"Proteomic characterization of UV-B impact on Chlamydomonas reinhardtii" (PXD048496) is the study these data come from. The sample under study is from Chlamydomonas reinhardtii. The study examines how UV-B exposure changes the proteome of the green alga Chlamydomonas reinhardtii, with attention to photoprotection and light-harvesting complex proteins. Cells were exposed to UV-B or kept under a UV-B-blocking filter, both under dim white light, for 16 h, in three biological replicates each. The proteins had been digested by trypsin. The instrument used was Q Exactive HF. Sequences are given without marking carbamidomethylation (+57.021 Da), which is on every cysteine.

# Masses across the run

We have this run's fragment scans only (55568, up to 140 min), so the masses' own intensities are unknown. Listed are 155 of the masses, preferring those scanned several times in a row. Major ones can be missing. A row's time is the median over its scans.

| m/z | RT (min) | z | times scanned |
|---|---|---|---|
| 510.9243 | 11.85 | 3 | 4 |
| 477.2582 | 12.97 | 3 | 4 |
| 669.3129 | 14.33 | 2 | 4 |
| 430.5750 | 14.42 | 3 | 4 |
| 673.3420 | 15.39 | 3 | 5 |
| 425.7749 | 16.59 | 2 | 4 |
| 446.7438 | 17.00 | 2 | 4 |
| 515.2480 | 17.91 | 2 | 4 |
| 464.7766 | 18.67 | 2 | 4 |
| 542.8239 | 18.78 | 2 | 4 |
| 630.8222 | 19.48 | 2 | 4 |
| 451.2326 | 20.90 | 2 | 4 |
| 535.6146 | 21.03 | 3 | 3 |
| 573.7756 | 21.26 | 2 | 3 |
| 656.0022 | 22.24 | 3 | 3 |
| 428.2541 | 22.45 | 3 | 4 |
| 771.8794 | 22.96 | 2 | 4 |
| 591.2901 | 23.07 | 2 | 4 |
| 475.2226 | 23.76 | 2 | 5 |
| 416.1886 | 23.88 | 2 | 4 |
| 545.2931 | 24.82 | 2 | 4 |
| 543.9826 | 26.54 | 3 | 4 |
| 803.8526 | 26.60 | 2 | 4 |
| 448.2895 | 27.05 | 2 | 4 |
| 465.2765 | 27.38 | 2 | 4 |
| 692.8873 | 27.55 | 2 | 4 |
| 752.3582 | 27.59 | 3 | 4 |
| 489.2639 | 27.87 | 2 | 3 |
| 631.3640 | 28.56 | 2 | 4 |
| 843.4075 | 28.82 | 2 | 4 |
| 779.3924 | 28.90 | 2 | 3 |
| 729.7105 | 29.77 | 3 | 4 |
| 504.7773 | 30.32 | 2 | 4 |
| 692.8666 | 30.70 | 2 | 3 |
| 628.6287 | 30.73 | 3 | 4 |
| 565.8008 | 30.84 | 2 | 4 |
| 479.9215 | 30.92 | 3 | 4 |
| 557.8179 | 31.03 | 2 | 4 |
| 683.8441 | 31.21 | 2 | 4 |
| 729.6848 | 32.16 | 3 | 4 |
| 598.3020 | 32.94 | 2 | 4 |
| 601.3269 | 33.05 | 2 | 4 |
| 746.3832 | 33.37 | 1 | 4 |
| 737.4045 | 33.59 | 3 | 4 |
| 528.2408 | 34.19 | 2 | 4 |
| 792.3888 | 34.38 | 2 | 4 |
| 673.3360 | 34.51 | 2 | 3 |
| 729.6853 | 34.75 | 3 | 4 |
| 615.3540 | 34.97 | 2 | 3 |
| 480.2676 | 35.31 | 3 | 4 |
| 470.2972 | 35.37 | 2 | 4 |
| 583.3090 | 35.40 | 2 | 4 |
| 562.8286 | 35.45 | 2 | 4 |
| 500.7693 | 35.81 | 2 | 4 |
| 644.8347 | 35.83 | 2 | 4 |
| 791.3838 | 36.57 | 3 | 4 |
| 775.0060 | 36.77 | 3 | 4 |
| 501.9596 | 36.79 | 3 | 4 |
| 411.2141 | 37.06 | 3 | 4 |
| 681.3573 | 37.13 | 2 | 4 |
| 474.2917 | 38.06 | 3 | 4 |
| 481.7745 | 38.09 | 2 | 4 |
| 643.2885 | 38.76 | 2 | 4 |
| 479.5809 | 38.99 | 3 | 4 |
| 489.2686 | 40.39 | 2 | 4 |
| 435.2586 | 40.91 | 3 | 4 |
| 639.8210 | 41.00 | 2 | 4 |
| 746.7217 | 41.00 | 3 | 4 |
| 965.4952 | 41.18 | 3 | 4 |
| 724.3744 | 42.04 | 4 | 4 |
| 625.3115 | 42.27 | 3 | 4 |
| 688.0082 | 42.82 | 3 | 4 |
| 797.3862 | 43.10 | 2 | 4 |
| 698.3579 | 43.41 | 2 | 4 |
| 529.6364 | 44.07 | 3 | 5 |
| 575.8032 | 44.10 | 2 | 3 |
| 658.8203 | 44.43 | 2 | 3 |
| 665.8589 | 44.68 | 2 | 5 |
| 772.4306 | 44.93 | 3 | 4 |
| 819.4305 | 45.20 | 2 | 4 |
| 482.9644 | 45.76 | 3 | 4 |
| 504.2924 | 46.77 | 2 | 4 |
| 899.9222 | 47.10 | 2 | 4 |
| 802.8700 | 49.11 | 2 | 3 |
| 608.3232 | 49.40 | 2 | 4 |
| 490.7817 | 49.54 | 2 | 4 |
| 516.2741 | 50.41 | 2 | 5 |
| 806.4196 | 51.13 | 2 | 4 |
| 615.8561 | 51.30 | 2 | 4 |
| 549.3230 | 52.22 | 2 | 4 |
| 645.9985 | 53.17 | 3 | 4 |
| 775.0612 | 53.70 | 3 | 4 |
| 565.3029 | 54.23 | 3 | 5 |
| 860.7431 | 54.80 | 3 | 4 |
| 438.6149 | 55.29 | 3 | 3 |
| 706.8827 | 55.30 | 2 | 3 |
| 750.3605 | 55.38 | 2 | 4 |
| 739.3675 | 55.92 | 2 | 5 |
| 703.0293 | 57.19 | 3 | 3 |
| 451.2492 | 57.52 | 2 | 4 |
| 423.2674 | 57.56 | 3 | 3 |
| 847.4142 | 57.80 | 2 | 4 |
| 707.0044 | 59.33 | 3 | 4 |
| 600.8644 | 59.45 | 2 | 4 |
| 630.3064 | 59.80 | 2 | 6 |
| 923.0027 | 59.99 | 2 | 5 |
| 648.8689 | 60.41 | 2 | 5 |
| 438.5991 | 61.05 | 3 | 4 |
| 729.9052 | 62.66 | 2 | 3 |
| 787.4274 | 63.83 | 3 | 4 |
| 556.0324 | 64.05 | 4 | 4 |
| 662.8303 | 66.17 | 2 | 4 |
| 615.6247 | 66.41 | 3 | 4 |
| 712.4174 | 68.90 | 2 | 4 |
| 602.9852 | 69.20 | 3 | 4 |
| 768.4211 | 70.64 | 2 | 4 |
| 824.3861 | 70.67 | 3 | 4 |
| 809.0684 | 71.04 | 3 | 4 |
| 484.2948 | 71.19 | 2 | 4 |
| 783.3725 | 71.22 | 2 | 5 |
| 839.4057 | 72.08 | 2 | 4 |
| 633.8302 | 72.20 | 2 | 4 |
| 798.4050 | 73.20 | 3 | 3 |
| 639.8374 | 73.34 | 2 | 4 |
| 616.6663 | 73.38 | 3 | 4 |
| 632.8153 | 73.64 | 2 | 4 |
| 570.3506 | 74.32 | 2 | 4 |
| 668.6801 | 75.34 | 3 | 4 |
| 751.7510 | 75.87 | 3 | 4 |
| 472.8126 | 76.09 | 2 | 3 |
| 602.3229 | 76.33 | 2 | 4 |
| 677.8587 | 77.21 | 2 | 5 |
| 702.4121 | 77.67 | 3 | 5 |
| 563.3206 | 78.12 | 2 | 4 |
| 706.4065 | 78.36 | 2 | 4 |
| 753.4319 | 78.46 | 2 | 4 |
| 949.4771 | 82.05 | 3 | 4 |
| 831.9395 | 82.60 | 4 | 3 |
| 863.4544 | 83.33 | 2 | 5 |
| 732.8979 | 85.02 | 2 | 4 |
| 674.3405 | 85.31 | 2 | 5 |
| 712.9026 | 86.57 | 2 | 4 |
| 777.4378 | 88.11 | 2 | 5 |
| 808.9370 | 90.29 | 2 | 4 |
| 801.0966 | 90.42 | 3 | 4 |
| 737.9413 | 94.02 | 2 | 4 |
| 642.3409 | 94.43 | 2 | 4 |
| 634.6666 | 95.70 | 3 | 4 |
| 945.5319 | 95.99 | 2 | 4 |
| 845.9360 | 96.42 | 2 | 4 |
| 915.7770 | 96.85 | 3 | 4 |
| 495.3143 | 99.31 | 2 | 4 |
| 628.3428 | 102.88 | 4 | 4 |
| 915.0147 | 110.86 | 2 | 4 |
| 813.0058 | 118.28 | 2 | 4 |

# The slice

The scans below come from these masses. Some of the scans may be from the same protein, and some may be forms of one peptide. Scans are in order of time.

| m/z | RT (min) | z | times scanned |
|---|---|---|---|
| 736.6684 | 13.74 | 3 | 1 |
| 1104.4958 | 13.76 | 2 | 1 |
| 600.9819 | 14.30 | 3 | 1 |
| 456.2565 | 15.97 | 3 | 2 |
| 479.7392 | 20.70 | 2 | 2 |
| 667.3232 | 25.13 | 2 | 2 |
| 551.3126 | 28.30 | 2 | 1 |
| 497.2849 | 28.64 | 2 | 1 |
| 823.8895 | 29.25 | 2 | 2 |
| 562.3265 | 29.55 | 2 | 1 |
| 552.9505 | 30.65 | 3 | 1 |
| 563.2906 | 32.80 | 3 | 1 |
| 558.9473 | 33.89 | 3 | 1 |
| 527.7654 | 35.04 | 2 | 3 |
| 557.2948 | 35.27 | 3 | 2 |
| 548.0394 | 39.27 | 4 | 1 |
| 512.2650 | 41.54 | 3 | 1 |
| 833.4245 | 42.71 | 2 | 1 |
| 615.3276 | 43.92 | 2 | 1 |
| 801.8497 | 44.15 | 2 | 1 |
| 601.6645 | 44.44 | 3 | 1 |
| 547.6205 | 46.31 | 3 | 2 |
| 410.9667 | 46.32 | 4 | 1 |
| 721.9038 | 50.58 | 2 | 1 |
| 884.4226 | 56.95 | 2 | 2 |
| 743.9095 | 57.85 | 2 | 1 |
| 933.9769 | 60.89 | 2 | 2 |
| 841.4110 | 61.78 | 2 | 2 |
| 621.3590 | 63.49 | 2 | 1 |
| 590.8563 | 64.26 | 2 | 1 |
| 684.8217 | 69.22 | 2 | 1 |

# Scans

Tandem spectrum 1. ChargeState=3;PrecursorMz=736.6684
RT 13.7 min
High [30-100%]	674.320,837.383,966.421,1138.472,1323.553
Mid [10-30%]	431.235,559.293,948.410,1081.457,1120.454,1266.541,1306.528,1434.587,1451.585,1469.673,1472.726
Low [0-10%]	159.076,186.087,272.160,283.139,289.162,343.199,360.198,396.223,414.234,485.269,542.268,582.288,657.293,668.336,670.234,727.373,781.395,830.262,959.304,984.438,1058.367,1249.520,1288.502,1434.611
Best match: SALAAANSAQGQGDEYDQAANR - 99%
Protein: ATP synthase F1 complex delta/epsilon subunit N-terminal domain-containing protein (CHLRE_11g467707v5, A8J9X1)
Assigned peaks: {"1138.47": "y10", "1323.55": "y12", "837.38": "y7", "674.32": "y6", "966.42": "y8", "1434.59": "y13-NH3", "559.29": "y5", "1306.53": "y12-NH3", "1081.46": "y9", "1266.54": "y11", "948.41": "y8-H2O", "431.24": "y4", "1120.45": "y10-H2O", "542.27": "y5-NH3", "272.16": "b3", "360.20": "y3", "414.23": "b5", "343.20": "b4", "657.29": "y6-NH3", "289.16": "y2", "485.27": "b6", "582.29": "b7-NH3", "159.08": "b2", "668.34": "b8-H2O", "396.22": "b5-H2O", "186.09": "internal AN"}

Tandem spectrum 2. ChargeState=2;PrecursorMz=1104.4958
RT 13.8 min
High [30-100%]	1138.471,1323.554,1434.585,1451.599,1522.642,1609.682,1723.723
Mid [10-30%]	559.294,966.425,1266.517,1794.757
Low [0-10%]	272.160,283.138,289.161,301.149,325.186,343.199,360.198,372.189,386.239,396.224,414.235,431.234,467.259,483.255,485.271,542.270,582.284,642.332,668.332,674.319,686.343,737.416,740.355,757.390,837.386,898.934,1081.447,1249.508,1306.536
Same neutral mass as scan 1, at another charge and at about the same time. Recurring here: that scan's y5, y6, y7, y8, y9, y10, y11 and y12.
Best match: SALAAANSAQGQGDEYDQAANR - 99%
Protein: ATP synthase F1 complex delta/epsilon subunit N-terminal domain-containing protein (CHLRE_11g467707v5, A8J9X1)
Assigned peaks: {"1323.55": "y12", "1723.72": "y16", "1522.64": "y14", "1609.68": "y15", "1138.47": "y10", "1434.59": "y13-NH3", "1451.60": "y13", "1794.76": "y17", "966.43": "y8", "559.29": "y5", "1266.52": "y11", "837.39": "y7", "674.32": "y6", "1249.51": "y11-NH3", "1081.45": "y9", "414.24": "b5", "1306.54": "y12-NH3", "431.23": "y4", "343.20": "b4", "360.20": "y3", "668.33": "b8-H2O", "272.16": "b3", "542.27": "y5-NH3", "686.34": "b8", "396.22": "b5-H2O", "485.27": "b6", "740.36": "b9-NH3", "757.39": "b9", "467.26": "b6-H2O", "325.19": "b4-H2O", "289.16": "y2", "386.24": "a5", "582.28": "b7-NH3"}

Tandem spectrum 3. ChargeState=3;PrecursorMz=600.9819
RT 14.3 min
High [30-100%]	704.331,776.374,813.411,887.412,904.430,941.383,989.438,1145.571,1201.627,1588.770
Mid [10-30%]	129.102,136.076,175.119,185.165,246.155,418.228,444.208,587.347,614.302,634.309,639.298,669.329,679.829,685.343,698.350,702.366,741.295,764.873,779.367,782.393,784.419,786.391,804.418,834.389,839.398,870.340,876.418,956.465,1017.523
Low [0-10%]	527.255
Best match: VIGEKEQLQAASEAAEK - 90%
Protein: Endoplasmic reticulum transmembrane protein (CHLRE_02g108050v5, A8I3S5)
Assigned peaks: {"776.37": "y8", "904.43": "y9", "1588.77": "y15", "887.41": "y9-NH3", "1145.57": "y11", "185.17": "a2", "1017.52": "y10", "129.10": "y1-H2O", "634.31": "y6", "784.42": "b7", "418.23": "y4", "444.21": "y9-NH3²⁺"}

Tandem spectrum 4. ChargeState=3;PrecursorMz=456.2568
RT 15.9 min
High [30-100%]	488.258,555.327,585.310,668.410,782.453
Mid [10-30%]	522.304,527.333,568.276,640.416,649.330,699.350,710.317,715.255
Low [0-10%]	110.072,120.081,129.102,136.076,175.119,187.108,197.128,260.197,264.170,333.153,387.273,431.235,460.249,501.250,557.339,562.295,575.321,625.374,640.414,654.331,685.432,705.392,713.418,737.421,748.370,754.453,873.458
Best match: ALRDVLNPGQQR - 99%
Protein: Uncharacterized protein (CHLRE_14g616700v5, A0A2K3CXM6)
Assigned peaks: {"585.31": "y5", "782.45": "b7", "555.33": "b5", "668.41": "b6", "488.26": "y4", "699.35": "y6", "527.33": "a5", "175.12": "y1", "431.24": "y3", "754.45": "a7", "460.25": "b9-NH3²⁺", "640.41": "a6"}

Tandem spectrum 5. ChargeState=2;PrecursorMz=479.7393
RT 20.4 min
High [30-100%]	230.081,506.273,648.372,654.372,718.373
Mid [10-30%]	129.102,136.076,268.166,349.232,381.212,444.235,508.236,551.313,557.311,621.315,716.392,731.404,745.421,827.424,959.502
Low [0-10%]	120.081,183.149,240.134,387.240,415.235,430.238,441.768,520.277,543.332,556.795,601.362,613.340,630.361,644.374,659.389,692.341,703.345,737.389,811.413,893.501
Best match: YM[Oxidation]PGIFSK - 90%
Protein: Mitochondrial NADH:ubiquinone oxidoreductase 13 kDa subunit (CHLRE_03g204650v5, Q6QIV9)
Assigned peaks: {"648.37": "y6", "129.10": "y1-H2O", "381.21": "y3", "731.40": "y7-CH4SO", "136.08": "Y immonium", "551.31": "y5", "120.08": "F immonium", "630.36": "y6-H2O"}

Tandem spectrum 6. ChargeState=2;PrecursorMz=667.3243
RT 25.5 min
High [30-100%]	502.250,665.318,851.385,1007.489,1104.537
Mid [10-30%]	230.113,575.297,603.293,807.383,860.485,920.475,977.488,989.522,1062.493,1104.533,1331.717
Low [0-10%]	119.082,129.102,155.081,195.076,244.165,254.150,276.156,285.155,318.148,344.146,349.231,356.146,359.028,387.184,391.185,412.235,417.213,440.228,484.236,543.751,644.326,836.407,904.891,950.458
Best match: TQPGVWYPEEK - 99%
Protein: Saccharopine dehydrogenase NADP binding domain-containing protein (CHLRE_16g666050v5, A8JF72)
Assigned peaks: {"1104.54": "y9", "502.25": "y4", "665.32": "y5", "1007.49": "y8", "851.39": "y6", "603.29": "internal PGVWY", "230.11": "b2", "950.46": "y7", "254.15": "internal PGV", "440.23": "internal PGVW", "276.16": "y2", "356.15": "internal PEE", "387.18": "y3-H2O", "155.08": "internal PG", "129.10": "y1-H2O", "484.24": "y4-H2O"}

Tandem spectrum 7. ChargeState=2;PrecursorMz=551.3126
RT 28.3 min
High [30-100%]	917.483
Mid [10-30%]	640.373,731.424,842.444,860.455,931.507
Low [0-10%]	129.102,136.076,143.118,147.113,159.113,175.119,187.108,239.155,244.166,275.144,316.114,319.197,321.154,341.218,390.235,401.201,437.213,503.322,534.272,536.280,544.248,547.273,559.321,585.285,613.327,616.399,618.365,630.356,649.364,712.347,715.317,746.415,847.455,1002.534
Best match: VAAEDLLATAK - 99%
Protein: Inositol-1-monophosphatase (CHLRE_02g085900v5, A8I8K4)
Assigned peaks: {"931.51": "y9", "731.42": "y7", "1002.53": "y10", "616.40": "y6", "390.24": "y4", "129.10": "y1-H2O", "319.20": "y3", "143.12": "a2", "503.32": "y5", "316.11": "internal AED", "147.11": "y1"}

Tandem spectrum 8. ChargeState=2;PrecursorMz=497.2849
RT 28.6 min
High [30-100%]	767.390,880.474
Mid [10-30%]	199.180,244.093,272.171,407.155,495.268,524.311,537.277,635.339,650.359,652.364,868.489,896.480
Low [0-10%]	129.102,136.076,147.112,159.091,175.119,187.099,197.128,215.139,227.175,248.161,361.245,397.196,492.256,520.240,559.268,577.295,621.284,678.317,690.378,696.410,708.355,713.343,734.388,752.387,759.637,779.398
Best match: LLDQYLTK - 99%
Protein: PsbP C-terminal domain-containing protein (CHLRE_08g362900v5, A0A2K3DGM6)
Assigned peaks: {"767.39": "y6", "880.47": "y7", "407.16": "internal DQY", "199.18": "a2", "652.36": "y5", "244.09": "internal DQ", "524.31": "y4", "635.34": "y5-NH3", "361.25": "y3", "520.24": "internal LDQY", "248.16": "y2", "129.10": "y1-H2O", "215.14": "internal LT", "136.08": "Y immonium", "227.18": "b2", "147.11": "y1", "197.13": "internal LT-H2O"}

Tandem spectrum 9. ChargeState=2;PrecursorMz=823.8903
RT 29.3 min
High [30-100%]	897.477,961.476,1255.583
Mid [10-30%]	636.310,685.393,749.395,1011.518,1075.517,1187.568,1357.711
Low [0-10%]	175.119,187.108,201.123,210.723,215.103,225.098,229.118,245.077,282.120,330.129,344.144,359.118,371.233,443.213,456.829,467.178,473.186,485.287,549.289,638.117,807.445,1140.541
Best match: IDVDENPDLSNM[Oxidation]LR - 99%
Protein: Uncharacterized protein (CHLRE_02g142800v5, A8J0Q8)
Assigned peaks: {"897.48": "y8-CH4SO", "961.48": "y8", "1255.58": "y11-CH4SO", "1075.52": "y9", "1011.52": "y9-CH4SO", "749.40": "y6", "636.31": "y5", "685.39": "y6-CH4SO", "359.12": "internal DEN", "229.12": "b2", "443.21": "b4", "175.12": "y1", "330.13": "internal DVD", "201.12": "a2", "344.14": "internal VDE"}

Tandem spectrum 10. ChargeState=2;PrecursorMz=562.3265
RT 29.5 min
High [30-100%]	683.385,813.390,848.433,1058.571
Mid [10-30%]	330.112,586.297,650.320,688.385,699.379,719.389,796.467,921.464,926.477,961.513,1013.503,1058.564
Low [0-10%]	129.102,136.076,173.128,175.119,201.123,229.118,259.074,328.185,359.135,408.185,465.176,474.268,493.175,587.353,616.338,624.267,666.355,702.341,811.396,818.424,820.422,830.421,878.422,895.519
Best match: EVVLPPISNR - 90%
Protein: Saccharopine dehydrogenase NADP binding domain-containing protein (CHLRE_16g666050v5, A8JF72)
Assigned peaks: {"683.39": "y6", "796.47": "y7", "895.52": "y8", "229.12": "b2", "666.36": "y6-NH3", "201.12": "a2", "175.12": "y1", "328.19": "b3"}

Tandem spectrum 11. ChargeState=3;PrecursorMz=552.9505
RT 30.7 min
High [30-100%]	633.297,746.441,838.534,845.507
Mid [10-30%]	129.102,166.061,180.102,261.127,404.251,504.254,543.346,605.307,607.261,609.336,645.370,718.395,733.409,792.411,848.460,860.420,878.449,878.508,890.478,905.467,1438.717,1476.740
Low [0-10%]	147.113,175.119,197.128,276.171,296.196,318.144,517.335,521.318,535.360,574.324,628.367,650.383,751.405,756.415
Best match: ARFEELNM[Oxidation]DLFKK - 99%
Protein: Uncharacterized protein (CHLRE_02g080700v5, A8I7T8)
Assigned peaks: {"633.30": "b5", "504.25": "b4", "860.42": "b7", "129.10": "y1-H2O", "650.38": "y5", "147.11": "y1", "535.36": "y4"}

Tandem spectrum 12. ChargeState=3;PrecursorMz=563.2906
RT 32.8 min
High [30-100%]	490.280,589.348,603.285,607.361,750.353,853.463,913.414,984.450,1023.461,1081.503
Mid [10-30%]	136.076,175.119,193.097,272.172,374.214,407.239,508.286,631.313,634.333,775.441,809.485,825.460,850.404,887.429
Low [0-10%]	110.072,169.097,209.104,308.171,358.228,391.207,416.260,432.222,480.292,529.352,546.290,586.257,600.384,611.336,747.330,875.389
Best match: HAVVTVPAYFNDAQR - 99%
Protein: Uncharacterized protein (CHLRE_02g080700v5, A8I7T8)
Assigned peaks: {"913.41": "y7", "750.35": "y6", "984.45": "y8", "1081.50": "y9", "603.29": "y5", "589.35": "b6-H2O", "490.28": "b5-H2O", "607.36": "b6", "508.29": "b5", "136.08": "Y immonium", "374.21": "y3", "175.12": "y1", "775.44": "b8", "407.24": "b4", "308.17": "b3", "209.10": "b2", "110.07": "H immonium", "480.29": "a5", "586.26": "y5-NH3", "169.10": "internal PA"}

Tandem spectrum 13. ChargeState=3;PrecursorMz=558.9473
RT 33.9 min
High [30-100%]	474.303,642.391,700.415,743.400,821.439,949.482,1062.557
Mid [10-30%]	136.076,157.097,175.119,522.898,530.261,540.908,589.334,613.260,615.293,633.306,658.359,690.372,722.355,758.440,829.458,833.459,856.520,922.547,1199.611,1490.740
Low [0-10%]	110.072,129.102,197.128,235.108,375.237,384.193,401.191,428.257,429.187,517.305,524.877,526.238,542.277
Best match: SPGYAHLQMTDVISR - 99%
Protein: NADH dehydrogenase subunit 7 (CHLRE_09g405850v5, Q6V9A8)
Assigned peaks: {"1062.56": "y9", "949.48": "y8", "474.30": "y4", "690.37": "y6", "589.33": "y5", "1490.74": "y13", "1199.61": "y10", "136.08": "Y immonium", "175.12": "y1", "157.10": "a2", "526.24": "internal PGYAH", "375.24": "y3", "429.19": "internal GYAH", "235.11": "internal YA", "110.07": "H immonium"}

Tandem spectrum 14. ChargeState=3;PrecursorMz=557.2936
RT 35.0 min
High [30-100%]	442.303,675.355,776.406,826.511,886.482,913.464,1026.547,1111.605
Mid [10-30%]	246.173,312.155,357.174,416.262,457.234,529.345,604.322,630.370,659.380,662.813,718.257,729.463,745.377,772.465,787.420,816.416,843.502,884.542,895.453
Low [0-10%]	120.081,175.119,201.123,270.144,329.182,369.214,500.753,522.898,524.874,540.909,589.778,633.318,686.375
Best match: STGADLVIHTAGPFQR - 90%
Protein: Saccharopine dehydrogenase NADP binding domain-containing protein (CHLRE_16g666050v5, A8JF72)
Assigned peaks: {"913.46": "y8", "1026.55": "y9", "776.41": "y7", "675.36": "y6", "604.32": "y5", "895.45": "y8-H2O", "357.17": "internal GADL", "457.23": "y8²⁺", "175.12": "y1", "120.08": "F immonium"}
Likely co-fragmented peptide: AGTGPSLLAAVR [z=2] - y4 416.26, y5 529.35, y7 729.46, y8 826.51

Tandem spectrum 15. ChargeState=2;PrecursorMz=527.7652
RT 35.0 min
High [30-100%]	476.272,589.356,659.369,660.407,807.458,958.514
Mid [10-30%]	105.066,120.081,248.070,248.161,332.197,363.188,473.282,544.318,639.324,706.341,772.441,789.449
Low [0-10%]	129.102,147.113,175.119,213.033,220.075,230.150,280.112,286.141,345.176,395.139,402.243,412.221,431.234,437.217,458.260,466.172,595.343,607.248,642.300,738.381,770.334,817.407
Best match: SCFAILDTK - 99%
Protein: Uncharacterized protein (CHLRE_14g616700v5, A0A2K3CXM6)
Assigned peaks: {"807.46": "y7", "476.27": "y4", "589.36": "y5", "363.19": "y3", "120.08": "F immonium", "248.16": "y2", "789.45": "y7-H2O", "248.07": "b2", "332.20": "internal FAI", "395.14": "b3", "129.10": "y1-H2O", "220.08": "a2", "458.26": "y4-H2O", "466.17": "b4", "147.11": "y1", "230.15": "y2-H2O", "345.18": "y3-H2O"}

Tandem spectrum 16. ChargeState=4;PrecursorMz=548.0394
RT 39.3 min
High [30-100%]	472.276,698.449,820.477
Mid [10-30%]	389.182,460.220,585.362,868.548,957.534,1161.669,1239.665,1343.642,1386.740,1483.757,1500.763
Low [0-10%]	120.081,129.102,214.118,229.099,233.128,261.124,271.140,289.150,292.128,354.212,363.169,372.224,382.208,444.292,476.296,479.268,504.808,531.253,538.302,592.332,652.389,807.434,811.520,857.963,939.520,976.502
Best match: VNNFTLNFGPQHPAAHGVLR - 99%
Protein: NADH dehydrogenase subunit 7 (CHLRE_09g405850v5, Q6V9A8)
Assigned peaks: {"820.48": "y8", "1239.67": "y12", "957.53": "y9", "1483.76": "y14-NH3", "1500.76": "y14", "1386.74": "y13", "807.43": "y15²⁺", "652.39": "y6", "857.96": "y16²⁺", "444.29": "y4", "479.27": "y9²⁺", "120.08": "F immonium", "214.12": "b2", "363.17": "internal NFT"}

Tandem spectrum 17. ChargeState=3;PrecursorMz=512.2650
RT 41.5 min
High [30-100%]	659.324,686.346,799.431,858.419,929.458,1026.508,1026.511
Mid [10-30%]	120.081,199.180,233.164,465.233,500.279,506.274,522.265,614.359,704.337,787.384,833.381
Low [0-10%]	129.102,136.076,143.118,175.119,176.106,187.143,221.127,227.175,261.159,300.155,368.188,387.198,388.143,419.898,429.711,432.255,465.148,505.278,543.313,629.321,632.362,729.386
Best match: FLFTPAAQHEFAR - 99%
Protein: Chloroplast sulfate-binding protein (Sbp, Q6QJE0)
Assigned peaks: {"858.42": "y7", "1026.51": "y9", "659.32": "y5", "929.46": "y8", "787.38": "y6", "120.08": "F immonium", "233.16": "a2", "522.27": "y4", "465.23": "y8²⁺", "175.12": "y1", "429.71": "y7²⁺", "261.16": "b2"}

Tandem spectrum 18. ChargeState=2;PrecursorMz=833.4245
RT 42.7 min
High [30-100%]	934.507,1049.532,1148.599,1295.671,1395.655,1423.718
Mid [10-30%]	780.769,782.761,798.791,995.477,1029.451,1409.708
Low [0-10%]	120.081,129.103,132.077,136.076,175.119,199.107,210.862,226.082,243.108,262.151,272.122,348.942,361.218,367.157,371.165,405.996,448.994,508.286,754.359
Best match: NQGAFVDGQQIFVSR - 99%
Protein: Inositol-1-monophosphatase (CHLRE_02g085900v5, A8I8K4)
Assigned peaks: {"1423.72": "y13", "1148.60": "y10", "1049.53": "y9", "1295.67": "y11", "934.51": "y8", "508.29": "y4", "243.11": "b2", "175.12": "y1", "371.17": "b4", "226.08": "b2-NH3", "361.22": "y3", "262.15": "y2", "272.12": "internal VDG", "120.08": "F immonium"}

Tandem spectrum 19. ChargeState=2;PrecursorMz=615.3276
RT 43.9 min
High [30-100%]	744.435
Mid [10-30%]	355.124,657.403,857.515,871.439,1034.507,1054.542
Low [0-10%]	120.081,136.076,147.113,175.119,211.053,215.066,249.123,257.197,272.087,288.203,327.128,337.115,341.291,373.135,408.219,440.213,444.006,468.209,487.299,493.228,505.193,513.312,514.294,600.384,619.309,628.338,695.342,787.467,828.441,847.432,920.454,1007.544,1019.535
Best match: [Formyl]-DAGTISGLNVVR - 85%
Protein: Uncharacterized protein (CHLRE_02g080700v5, A8I7T8)
Assigned peaks: {"744.44": "y7", "657.40": "y6", "857.52": "y8", "355.12": "b4-H2O", "272.09": "b3", "175.12": "y1", "373.14": "b4", "600.38": "y5", "215.07": "b2", "468.21": "b5-H2O", "487.30": "y4"}

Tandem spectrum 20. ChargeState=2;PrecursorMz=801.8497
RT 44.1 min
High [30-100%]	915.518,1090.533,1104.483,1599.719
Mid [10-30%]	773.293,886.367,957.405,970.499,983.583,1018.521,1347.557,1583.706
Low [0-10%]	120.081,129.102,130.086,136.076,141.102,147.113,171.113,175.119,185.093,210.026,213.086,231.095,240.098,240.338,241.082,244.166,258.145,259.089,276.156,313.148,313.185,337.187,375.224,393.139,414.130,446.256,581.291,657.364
Best match: APSGADFALGCDYMK - 99%
Protein: Uncharacterized protein (CHLRE_14g616700v5, A0A2K3CXM6)
Assigned peaks: {"1104.48": "y9", "886.37": "y7", "1347.56": "y12", "957.41": "y8", "773.29": "y6", "313.15": "b4", "129.10": "y1-H2O", "136.08": "Y immonium", "141.10": "a2", "147.11": "y1", "120.08": "F immonium", "130.09": "y1-NH3"}

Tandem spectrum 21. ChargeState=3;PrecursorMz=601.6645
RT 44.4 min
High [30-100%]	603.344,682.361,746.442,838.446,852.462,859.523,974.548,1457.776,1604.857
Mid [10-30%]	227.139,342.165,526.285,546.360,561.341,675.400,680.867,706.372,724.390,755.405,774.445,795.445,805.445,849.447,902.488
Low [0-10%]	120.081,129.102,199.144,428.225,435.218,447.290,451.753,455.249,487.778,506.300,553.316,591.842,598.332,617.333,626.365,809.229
Best match: KGVYLYNLPEVVSGHK - 90%
Protein: Saccharopine dehydrogenase NADP binding domain-containing protein (CHLRE_16g666050v5, A8JF72)
Assigned peaks: {"852.46": "y8", "838.45": "b7", "755.41": "y7", "561.34": "b5", "428.23": "y4", "626.37": "y6", "129.10": "y1-H2O"}

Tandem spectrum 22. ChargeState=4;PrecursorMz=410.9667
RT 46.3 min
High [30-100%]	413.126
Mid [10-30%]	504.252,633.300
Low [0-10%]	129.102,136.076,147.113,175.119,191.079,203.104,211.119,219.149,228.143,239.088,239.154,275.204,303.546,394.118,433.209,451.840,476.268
Compared with scan 11, the neutral mass is about 15.99 Da lighter. Recurring here: scan 11's b4, b5 and y1.
Best match: ARFEELNMDLFKK - 90%
Protein: Uncharacterized protein (CHLRE_02g080700v5, A8I7T8)
Assigned peaks: {"633.30": "b5", "504.25": "b4", "228.14": "b2", "129.10": "y1-H2O", "211.12": "b2-NH3", "275.20": "y2", "147.11": "y1"}

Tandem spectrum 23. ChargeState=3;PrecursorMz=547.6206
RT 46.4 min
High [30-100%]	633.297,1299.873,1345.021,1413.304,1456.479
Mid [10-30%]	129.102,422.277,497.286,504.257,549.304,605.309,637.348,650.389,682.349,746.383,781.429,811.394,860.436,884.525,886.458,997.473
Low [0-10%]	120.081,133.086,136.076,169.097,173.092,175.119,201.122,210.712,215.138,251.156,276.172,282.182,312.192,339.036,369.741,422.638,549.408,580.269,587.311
Compared with scan 11, the neutral mass is about 15.99 Da lighter. Shared peaks include that scan's b4, b5 and y5.
Best match: ARFEELNMDLFKK - 99%
Protein: Uncharacterized protein (CHLRE_02g080700v5, A8I7T8)
Assigned peaks: {"633.30": "b5", "504.26": "b4", "650.39": "y5", "746.38": "b6", "781.43": "y6", "605.31": "a5", "422.28": "y3", "129.10": "y1-H2O", "120.08": "F immonium"}

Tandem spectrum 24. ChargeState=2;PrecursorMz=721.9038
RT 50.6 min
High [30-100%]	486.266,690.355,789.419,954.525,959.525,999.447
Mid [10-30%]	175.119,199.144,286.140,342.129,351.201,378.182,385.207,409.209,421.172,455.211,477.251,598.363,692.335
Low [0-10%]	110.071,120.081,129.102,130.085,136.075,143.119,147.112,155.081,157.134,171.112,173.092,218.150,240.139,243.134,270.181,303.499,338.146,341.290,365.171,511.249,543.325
Best match: VVADVGLVGFPNAGK - 99%
Protein: Uncharacterized protein (CHLRE_09g395600v5, A0A2K3DD73)
Assigned peaks: {"486.27": "y5", "690.36": "y7", "959.53": "y10", "789.42": "y8", "385.21": "b4", "286.14": "internal VAD", "199.14": "b2", "129.10": "y1-H2O", "147.11": "y1", "270.18": "b3", "120.08": "F immonium", "171.11": "internal VA", "130.09": "y1-NH3", "143.12": "internal VA-CO"}

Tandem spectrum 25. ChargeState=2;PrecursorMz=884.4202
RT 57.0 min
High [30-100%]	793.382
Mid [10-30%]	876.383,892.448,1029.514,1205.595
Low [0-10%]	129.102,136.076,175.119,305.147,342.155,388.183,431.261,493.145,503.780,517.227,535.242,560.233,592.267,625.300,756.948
Best match: [Formyl]-LYTEGFHVPAGETYR - 90%
Protein: NADH dehydrogenase subunit 7 (CHLRE_09g405850v5, Q6V9A8)
Assigned peaks: {"793.38": "y7", "1029.51": "y9", "892.45": "y8", "876.38": "b7", "592.27": "b5", "625.30": "y5", "517.23": "b4-H2O", "388.18": "b3-H2O", "535.24": "b4", "342.16": "internal GFH", "305.15": "b2", "175.12": "y1", "136.08": "Y immonium"}

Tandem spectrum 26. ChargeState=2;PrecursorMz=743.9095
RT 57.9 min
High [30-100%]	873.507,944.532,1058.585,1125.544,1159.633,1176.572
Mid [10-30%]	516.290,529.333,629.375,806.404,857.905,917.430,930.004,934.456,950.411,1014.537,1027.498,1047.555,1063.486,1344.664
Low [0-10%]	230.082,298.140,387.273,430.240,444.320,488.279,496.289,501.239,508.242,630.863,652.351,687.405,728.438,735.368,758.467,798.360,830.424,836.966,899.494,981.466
Best match: VDITNADSVQALLK - 90%
Protein: Saccharopine dehydrogenase NADP binding domain-containing protein (CHLRE_16g666050v5, A8JF72)
Assigned peaks: {"1159.63": "y11", "1058.59": "y10", "873.51": "y8", "944.53": "y9", "758.47": "y7", "798.36": "b8-H2O", "444.32": "y4"}

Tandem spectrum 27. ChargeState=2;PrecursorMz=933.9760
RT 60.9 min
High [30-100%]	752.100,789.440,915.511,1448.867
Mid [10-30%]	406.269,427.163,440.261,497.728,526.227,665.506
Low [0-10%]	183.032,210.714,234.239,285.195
Best match: [Gln->pyro-Glu]-QEWVESPLPQHLPAPR - 90%
Protein: Importin N-terminal domain-containing protein (CHLRE_02g084650v5, A0A2K3E0S6)
Assigned peaks: {"915.51": "y8", "526.23": "b4", "440.26": "y4", "427.16": "b3"}

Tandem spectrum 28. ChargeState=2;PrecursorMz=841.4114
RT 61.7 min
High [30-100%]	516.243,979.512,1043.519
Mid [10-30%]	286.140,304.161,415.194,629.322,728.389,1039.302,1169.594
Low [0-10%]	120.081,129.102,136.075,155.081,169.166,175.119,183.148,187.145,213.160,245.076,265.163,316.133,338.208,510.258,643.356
Best match: [Gln->pyro-Glu]-QILGDEPAM[Oxidation]VLPDER - 99%
Protein: Mitochondrial NADH:ubiquinone oxidoreductase 13 kDa subunit (CHLRE_03g204650v5, Q6QIV9)
Assigned peaks: {"1043.52": "y9", "516.24": "y4", "629.32": "y5", "728.39": "y6", "304.16": "y2", "286.14": "internal LGD", "510.26": "b5", "316.13": "internal PAM[Oxidation]", "338.21": "b3", "175.12": "y1", "245.08": "internal DE", "213.16": "internal VL"}

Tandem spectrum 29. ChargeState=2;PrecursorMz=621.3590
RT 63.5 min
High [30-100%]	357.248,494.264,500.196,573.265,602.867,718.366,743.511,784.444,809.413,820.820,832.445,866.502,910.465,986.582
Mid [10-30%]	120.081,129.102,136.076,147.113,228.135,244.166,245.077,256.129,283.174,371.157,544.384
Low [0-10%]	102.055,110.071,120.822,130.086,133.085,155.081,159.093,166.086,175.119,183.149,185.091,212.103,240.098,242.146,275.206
Best match: unassigned

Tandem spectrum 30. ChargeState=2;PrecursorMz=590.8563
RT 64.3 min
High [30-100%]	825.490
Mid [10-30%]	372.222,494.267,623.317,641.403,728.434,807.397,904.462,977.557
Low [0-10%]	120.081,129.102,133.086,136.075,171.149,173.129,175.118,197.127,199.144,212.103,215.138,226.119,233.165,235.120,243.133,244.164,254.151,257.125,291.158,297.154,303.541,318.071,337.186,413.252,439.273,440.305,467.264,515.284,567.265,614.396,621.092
Best match: ELLPNAAALLR - 99%
Protein: Importin N-terminal domain-containing protein (CHLRE_02g084650v5, A0A2K3E0S6)
Assigned peaks: {"825.49": "y8", "728.43": "y7", "614.40": "y6", "243.13": "b2", "215.14": "a2", "413.25": "y8²⁺", "175.12": "y1", "212.10": "internal PN", "257.13": "internal NAA"}

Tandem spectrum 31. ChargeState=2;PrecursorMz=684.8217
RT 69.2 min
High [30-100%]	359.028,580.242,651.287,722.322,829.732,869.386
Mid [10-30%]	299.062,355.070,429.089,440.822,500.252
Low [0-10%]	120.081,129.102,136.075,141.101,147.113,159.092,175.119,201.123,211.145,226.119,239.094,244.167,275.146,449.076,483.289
Best match: [Gln->pyro-Glu]-QFLQFAATGCSR - 90%
Protein: Saccharopine dehydrogenase NADP binding domain-containing protein (CHLRE_16g666050v5, A8JF72)
Assigned peaks: {"869.39": "y8", "722.32": "y7", "651.29": "y6", "580.24": "y5", "500.25": "b4", "175.12": "y1", "120.08": "F immonium"}

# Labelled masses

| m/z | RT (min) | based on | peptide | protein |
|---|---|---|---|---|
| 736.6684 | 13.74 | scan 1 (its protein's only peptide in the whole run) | SALAAANSAQGQGDEYDQAANR | ATP synthase F1 complex delta/epsilon subunit N-terminal domain-containing protein (A8J9X1) (rests on one peptide) |
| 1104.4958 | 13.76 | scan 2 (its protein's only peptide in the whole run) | SALAAANSAQGQGDEYDQAANR | ATP synthase F1 complex delta/epsilon subunit N-terminal domain-containing protein (A8J9X1) (rests on one peptide) |
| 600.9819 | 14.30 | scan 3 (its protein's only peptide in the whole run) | VIGEKEQLQAASEAAEK | Endoplasmic reticulum transmembrane protein (A8I3S5) (rests on one peptide) |
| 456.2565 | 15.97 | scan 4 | ALRDVLNPGQQR | Uncharacterized protein (A0A2K3CXM6) |
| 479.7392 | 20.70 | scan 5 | YM[Oxidation]PGIFSK | Mitochondrial NADH:ubiquinone oxidoreductase 13 kDa subunit (Q6QIV9) |
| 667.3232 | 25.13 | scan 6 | TQPGVWYPEEK | Saccharopine dehydrogenase NADP binding domain-containing protein (A8JF72) |
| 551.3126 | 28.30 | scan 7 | VAAEDLLATAK | Inositol-1-monophosphatase (A8I8K4) |
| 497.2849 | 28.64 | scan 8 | LLDQYLTK | PsbP C-terminal domain-containing protein (A0A2K3DGM6) |
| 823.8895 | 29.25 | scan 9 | IDVDENPDLSNM[Oxidation]LR | Uncharacterized protein (A8J0Q8) |
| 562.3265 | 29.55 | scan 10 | EVVLPPISNR | Saccharopine dehydrogenase NADP binding domain-containing protein (A8JF72) |
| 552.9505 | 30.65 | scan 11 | ARFEELNM[Oxidation]DLFKK | Uncharacterized protein (A8I7T8) |
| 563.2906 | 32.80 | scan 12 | HAVVTVPAYFNDAQR | Uncharacterized protein (A8I7T8) |
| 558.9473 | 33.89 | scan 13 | SPGYAHLQMTDVISR | NADH dehydrogenase subunit 7 (Q6V9A8) |
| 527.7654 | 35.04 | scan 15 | SCFAILDTK | Uncharacterized protein (A0A2K3CXM6) |
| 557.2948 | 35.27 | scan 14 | STGADLVIHTAGPFQR | Saccharopine dehydrogenase NADP binding domain-containing protein (A8JF72) |
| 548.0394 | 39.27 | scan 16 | VNNFTLNFGPQHPAAHGVLR | NADH dehydrogenase subunit 7 (Q6V9A8) |
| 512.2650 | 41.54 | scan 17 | FLFTPAAQHEFAR | Sbp |
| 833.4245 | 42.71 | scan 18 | NQGAFVDGQQIFVSR | Inositol-1-monophosphatase (A8I8K4) |
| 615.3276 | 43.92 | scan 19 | [Formyl]-DAGTISGLNVVR | Uncharacterized protein (A8I7T8) |
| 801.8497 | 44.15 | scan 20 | APSGADFALGCDYMK | Uncharacterized protein (A0A2K3CXM6) |
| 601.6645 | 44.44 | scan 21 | KGVYLYNLPEVVSGHK | Saccharopine dehydrogenase NADP binding domain-containing protein (A8JF72) |
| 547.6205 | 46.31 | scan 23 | ARFEELNMDLFKK | Uncharacterized protein (A8I7T8) |
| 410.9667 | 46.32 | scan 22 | ARFEELNMDLFKK | Uncharacterized protein (A8I7T8) |
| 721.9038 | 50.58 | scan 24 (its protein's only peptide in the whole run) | VVADVGLVGFPNAGK | Uncharacterized protein (A0A2K3DD73) (rests on one peptide) |
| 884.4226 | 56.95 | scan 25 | [Formyl]-LYTEGFHVPAGETYR | NADH dehydrogenase subunit 7 (Q6V9A8) |
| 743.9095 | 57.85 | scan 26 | VDITNADSVQALLK | Saccharopine dehydrogenase NADP binding domain-containing protein (A8JF72) |
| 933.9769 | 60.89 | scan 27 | [Gln->pyro-Glu]-QEWVESPLPQHLPAPR | Importin N-terminal domain-containing protein (A0A2K3E0S6) |
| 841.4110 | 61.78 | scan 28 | [Gln->pyro-Glu]-QILGDEPAM[Oxidation]VLPDER | Mitochondrial NADH:ubiquinone oxidoreductase 13 kDa subunit (Q6QIV9) |
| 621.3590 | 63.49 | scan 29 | unknown | - |
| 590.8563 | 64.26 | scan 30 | ELLPNAAALLR | Importin N-terminal domain-containing protein (A0A2K3E0S6) |
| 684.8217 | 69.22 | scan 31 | [Gln->pyro-Glu]-QFLQFAATGCSR | Saccharopine dehydrogenase NADP binding domain-containing protein (A8JF72) |

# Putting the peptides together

- Scans 4, 15 and 20: 3 peptides of Uncharacterized protein (CHLRE_14g616700v5, A0A2K3CXM6). These scans cover residues 410-418, 563-577 and 691-702 of its 964 residues.
- Scans 5 and 28: 2 peptides of Mitochondrial NADH:ubiquinone oxidoreductase 13 kDa subunit (CHLRE_03g204650v5, Q6QIV9). These scans cover residues 45-52 and 125-139 of its 142 residues.
- Scans 6, 10, 14, 21, 26 and 31: 6 peptides of Saccharopine dehydrogenase NADP binding domain-containing protein (CHLRE_16g666050v5, A8JF72). These scans cover residues 99-128, 255-264, 276-291, 396-406 and 414-425 of its 448 residues.
- Scans 7 and 18: 2 peptides of Inositol-1-monophosphatase (CHLRE_02g085900v5, A8I8K4). These scans cover residues 35-45 and 170-184 of its 329 residues.
- Scans 11, 12, 19, 22 and 23: 3 peptides of Uncharacterized protein (CHLRE_02g080700v5, A8I7T8). These scans cover residues 167-181, 186-197 and 325-337 of its 656 residues.
- Scans 13, 16 and 25: 3 peptides of NADH dehydrogenase subunit 7 (CHLRE_09g405850v5, Q6V9A8). These scans cover residues 81-100, 388-402 and 430-444 of its 467 residues.
- Scans 27 and 30: 2 peptides of Importin N-terminal domain-containing protein (CHLRE_02g084650v5, A0A2K3E0S6). These scans cover residues 399-414 and 943-953 of its 1377 residues.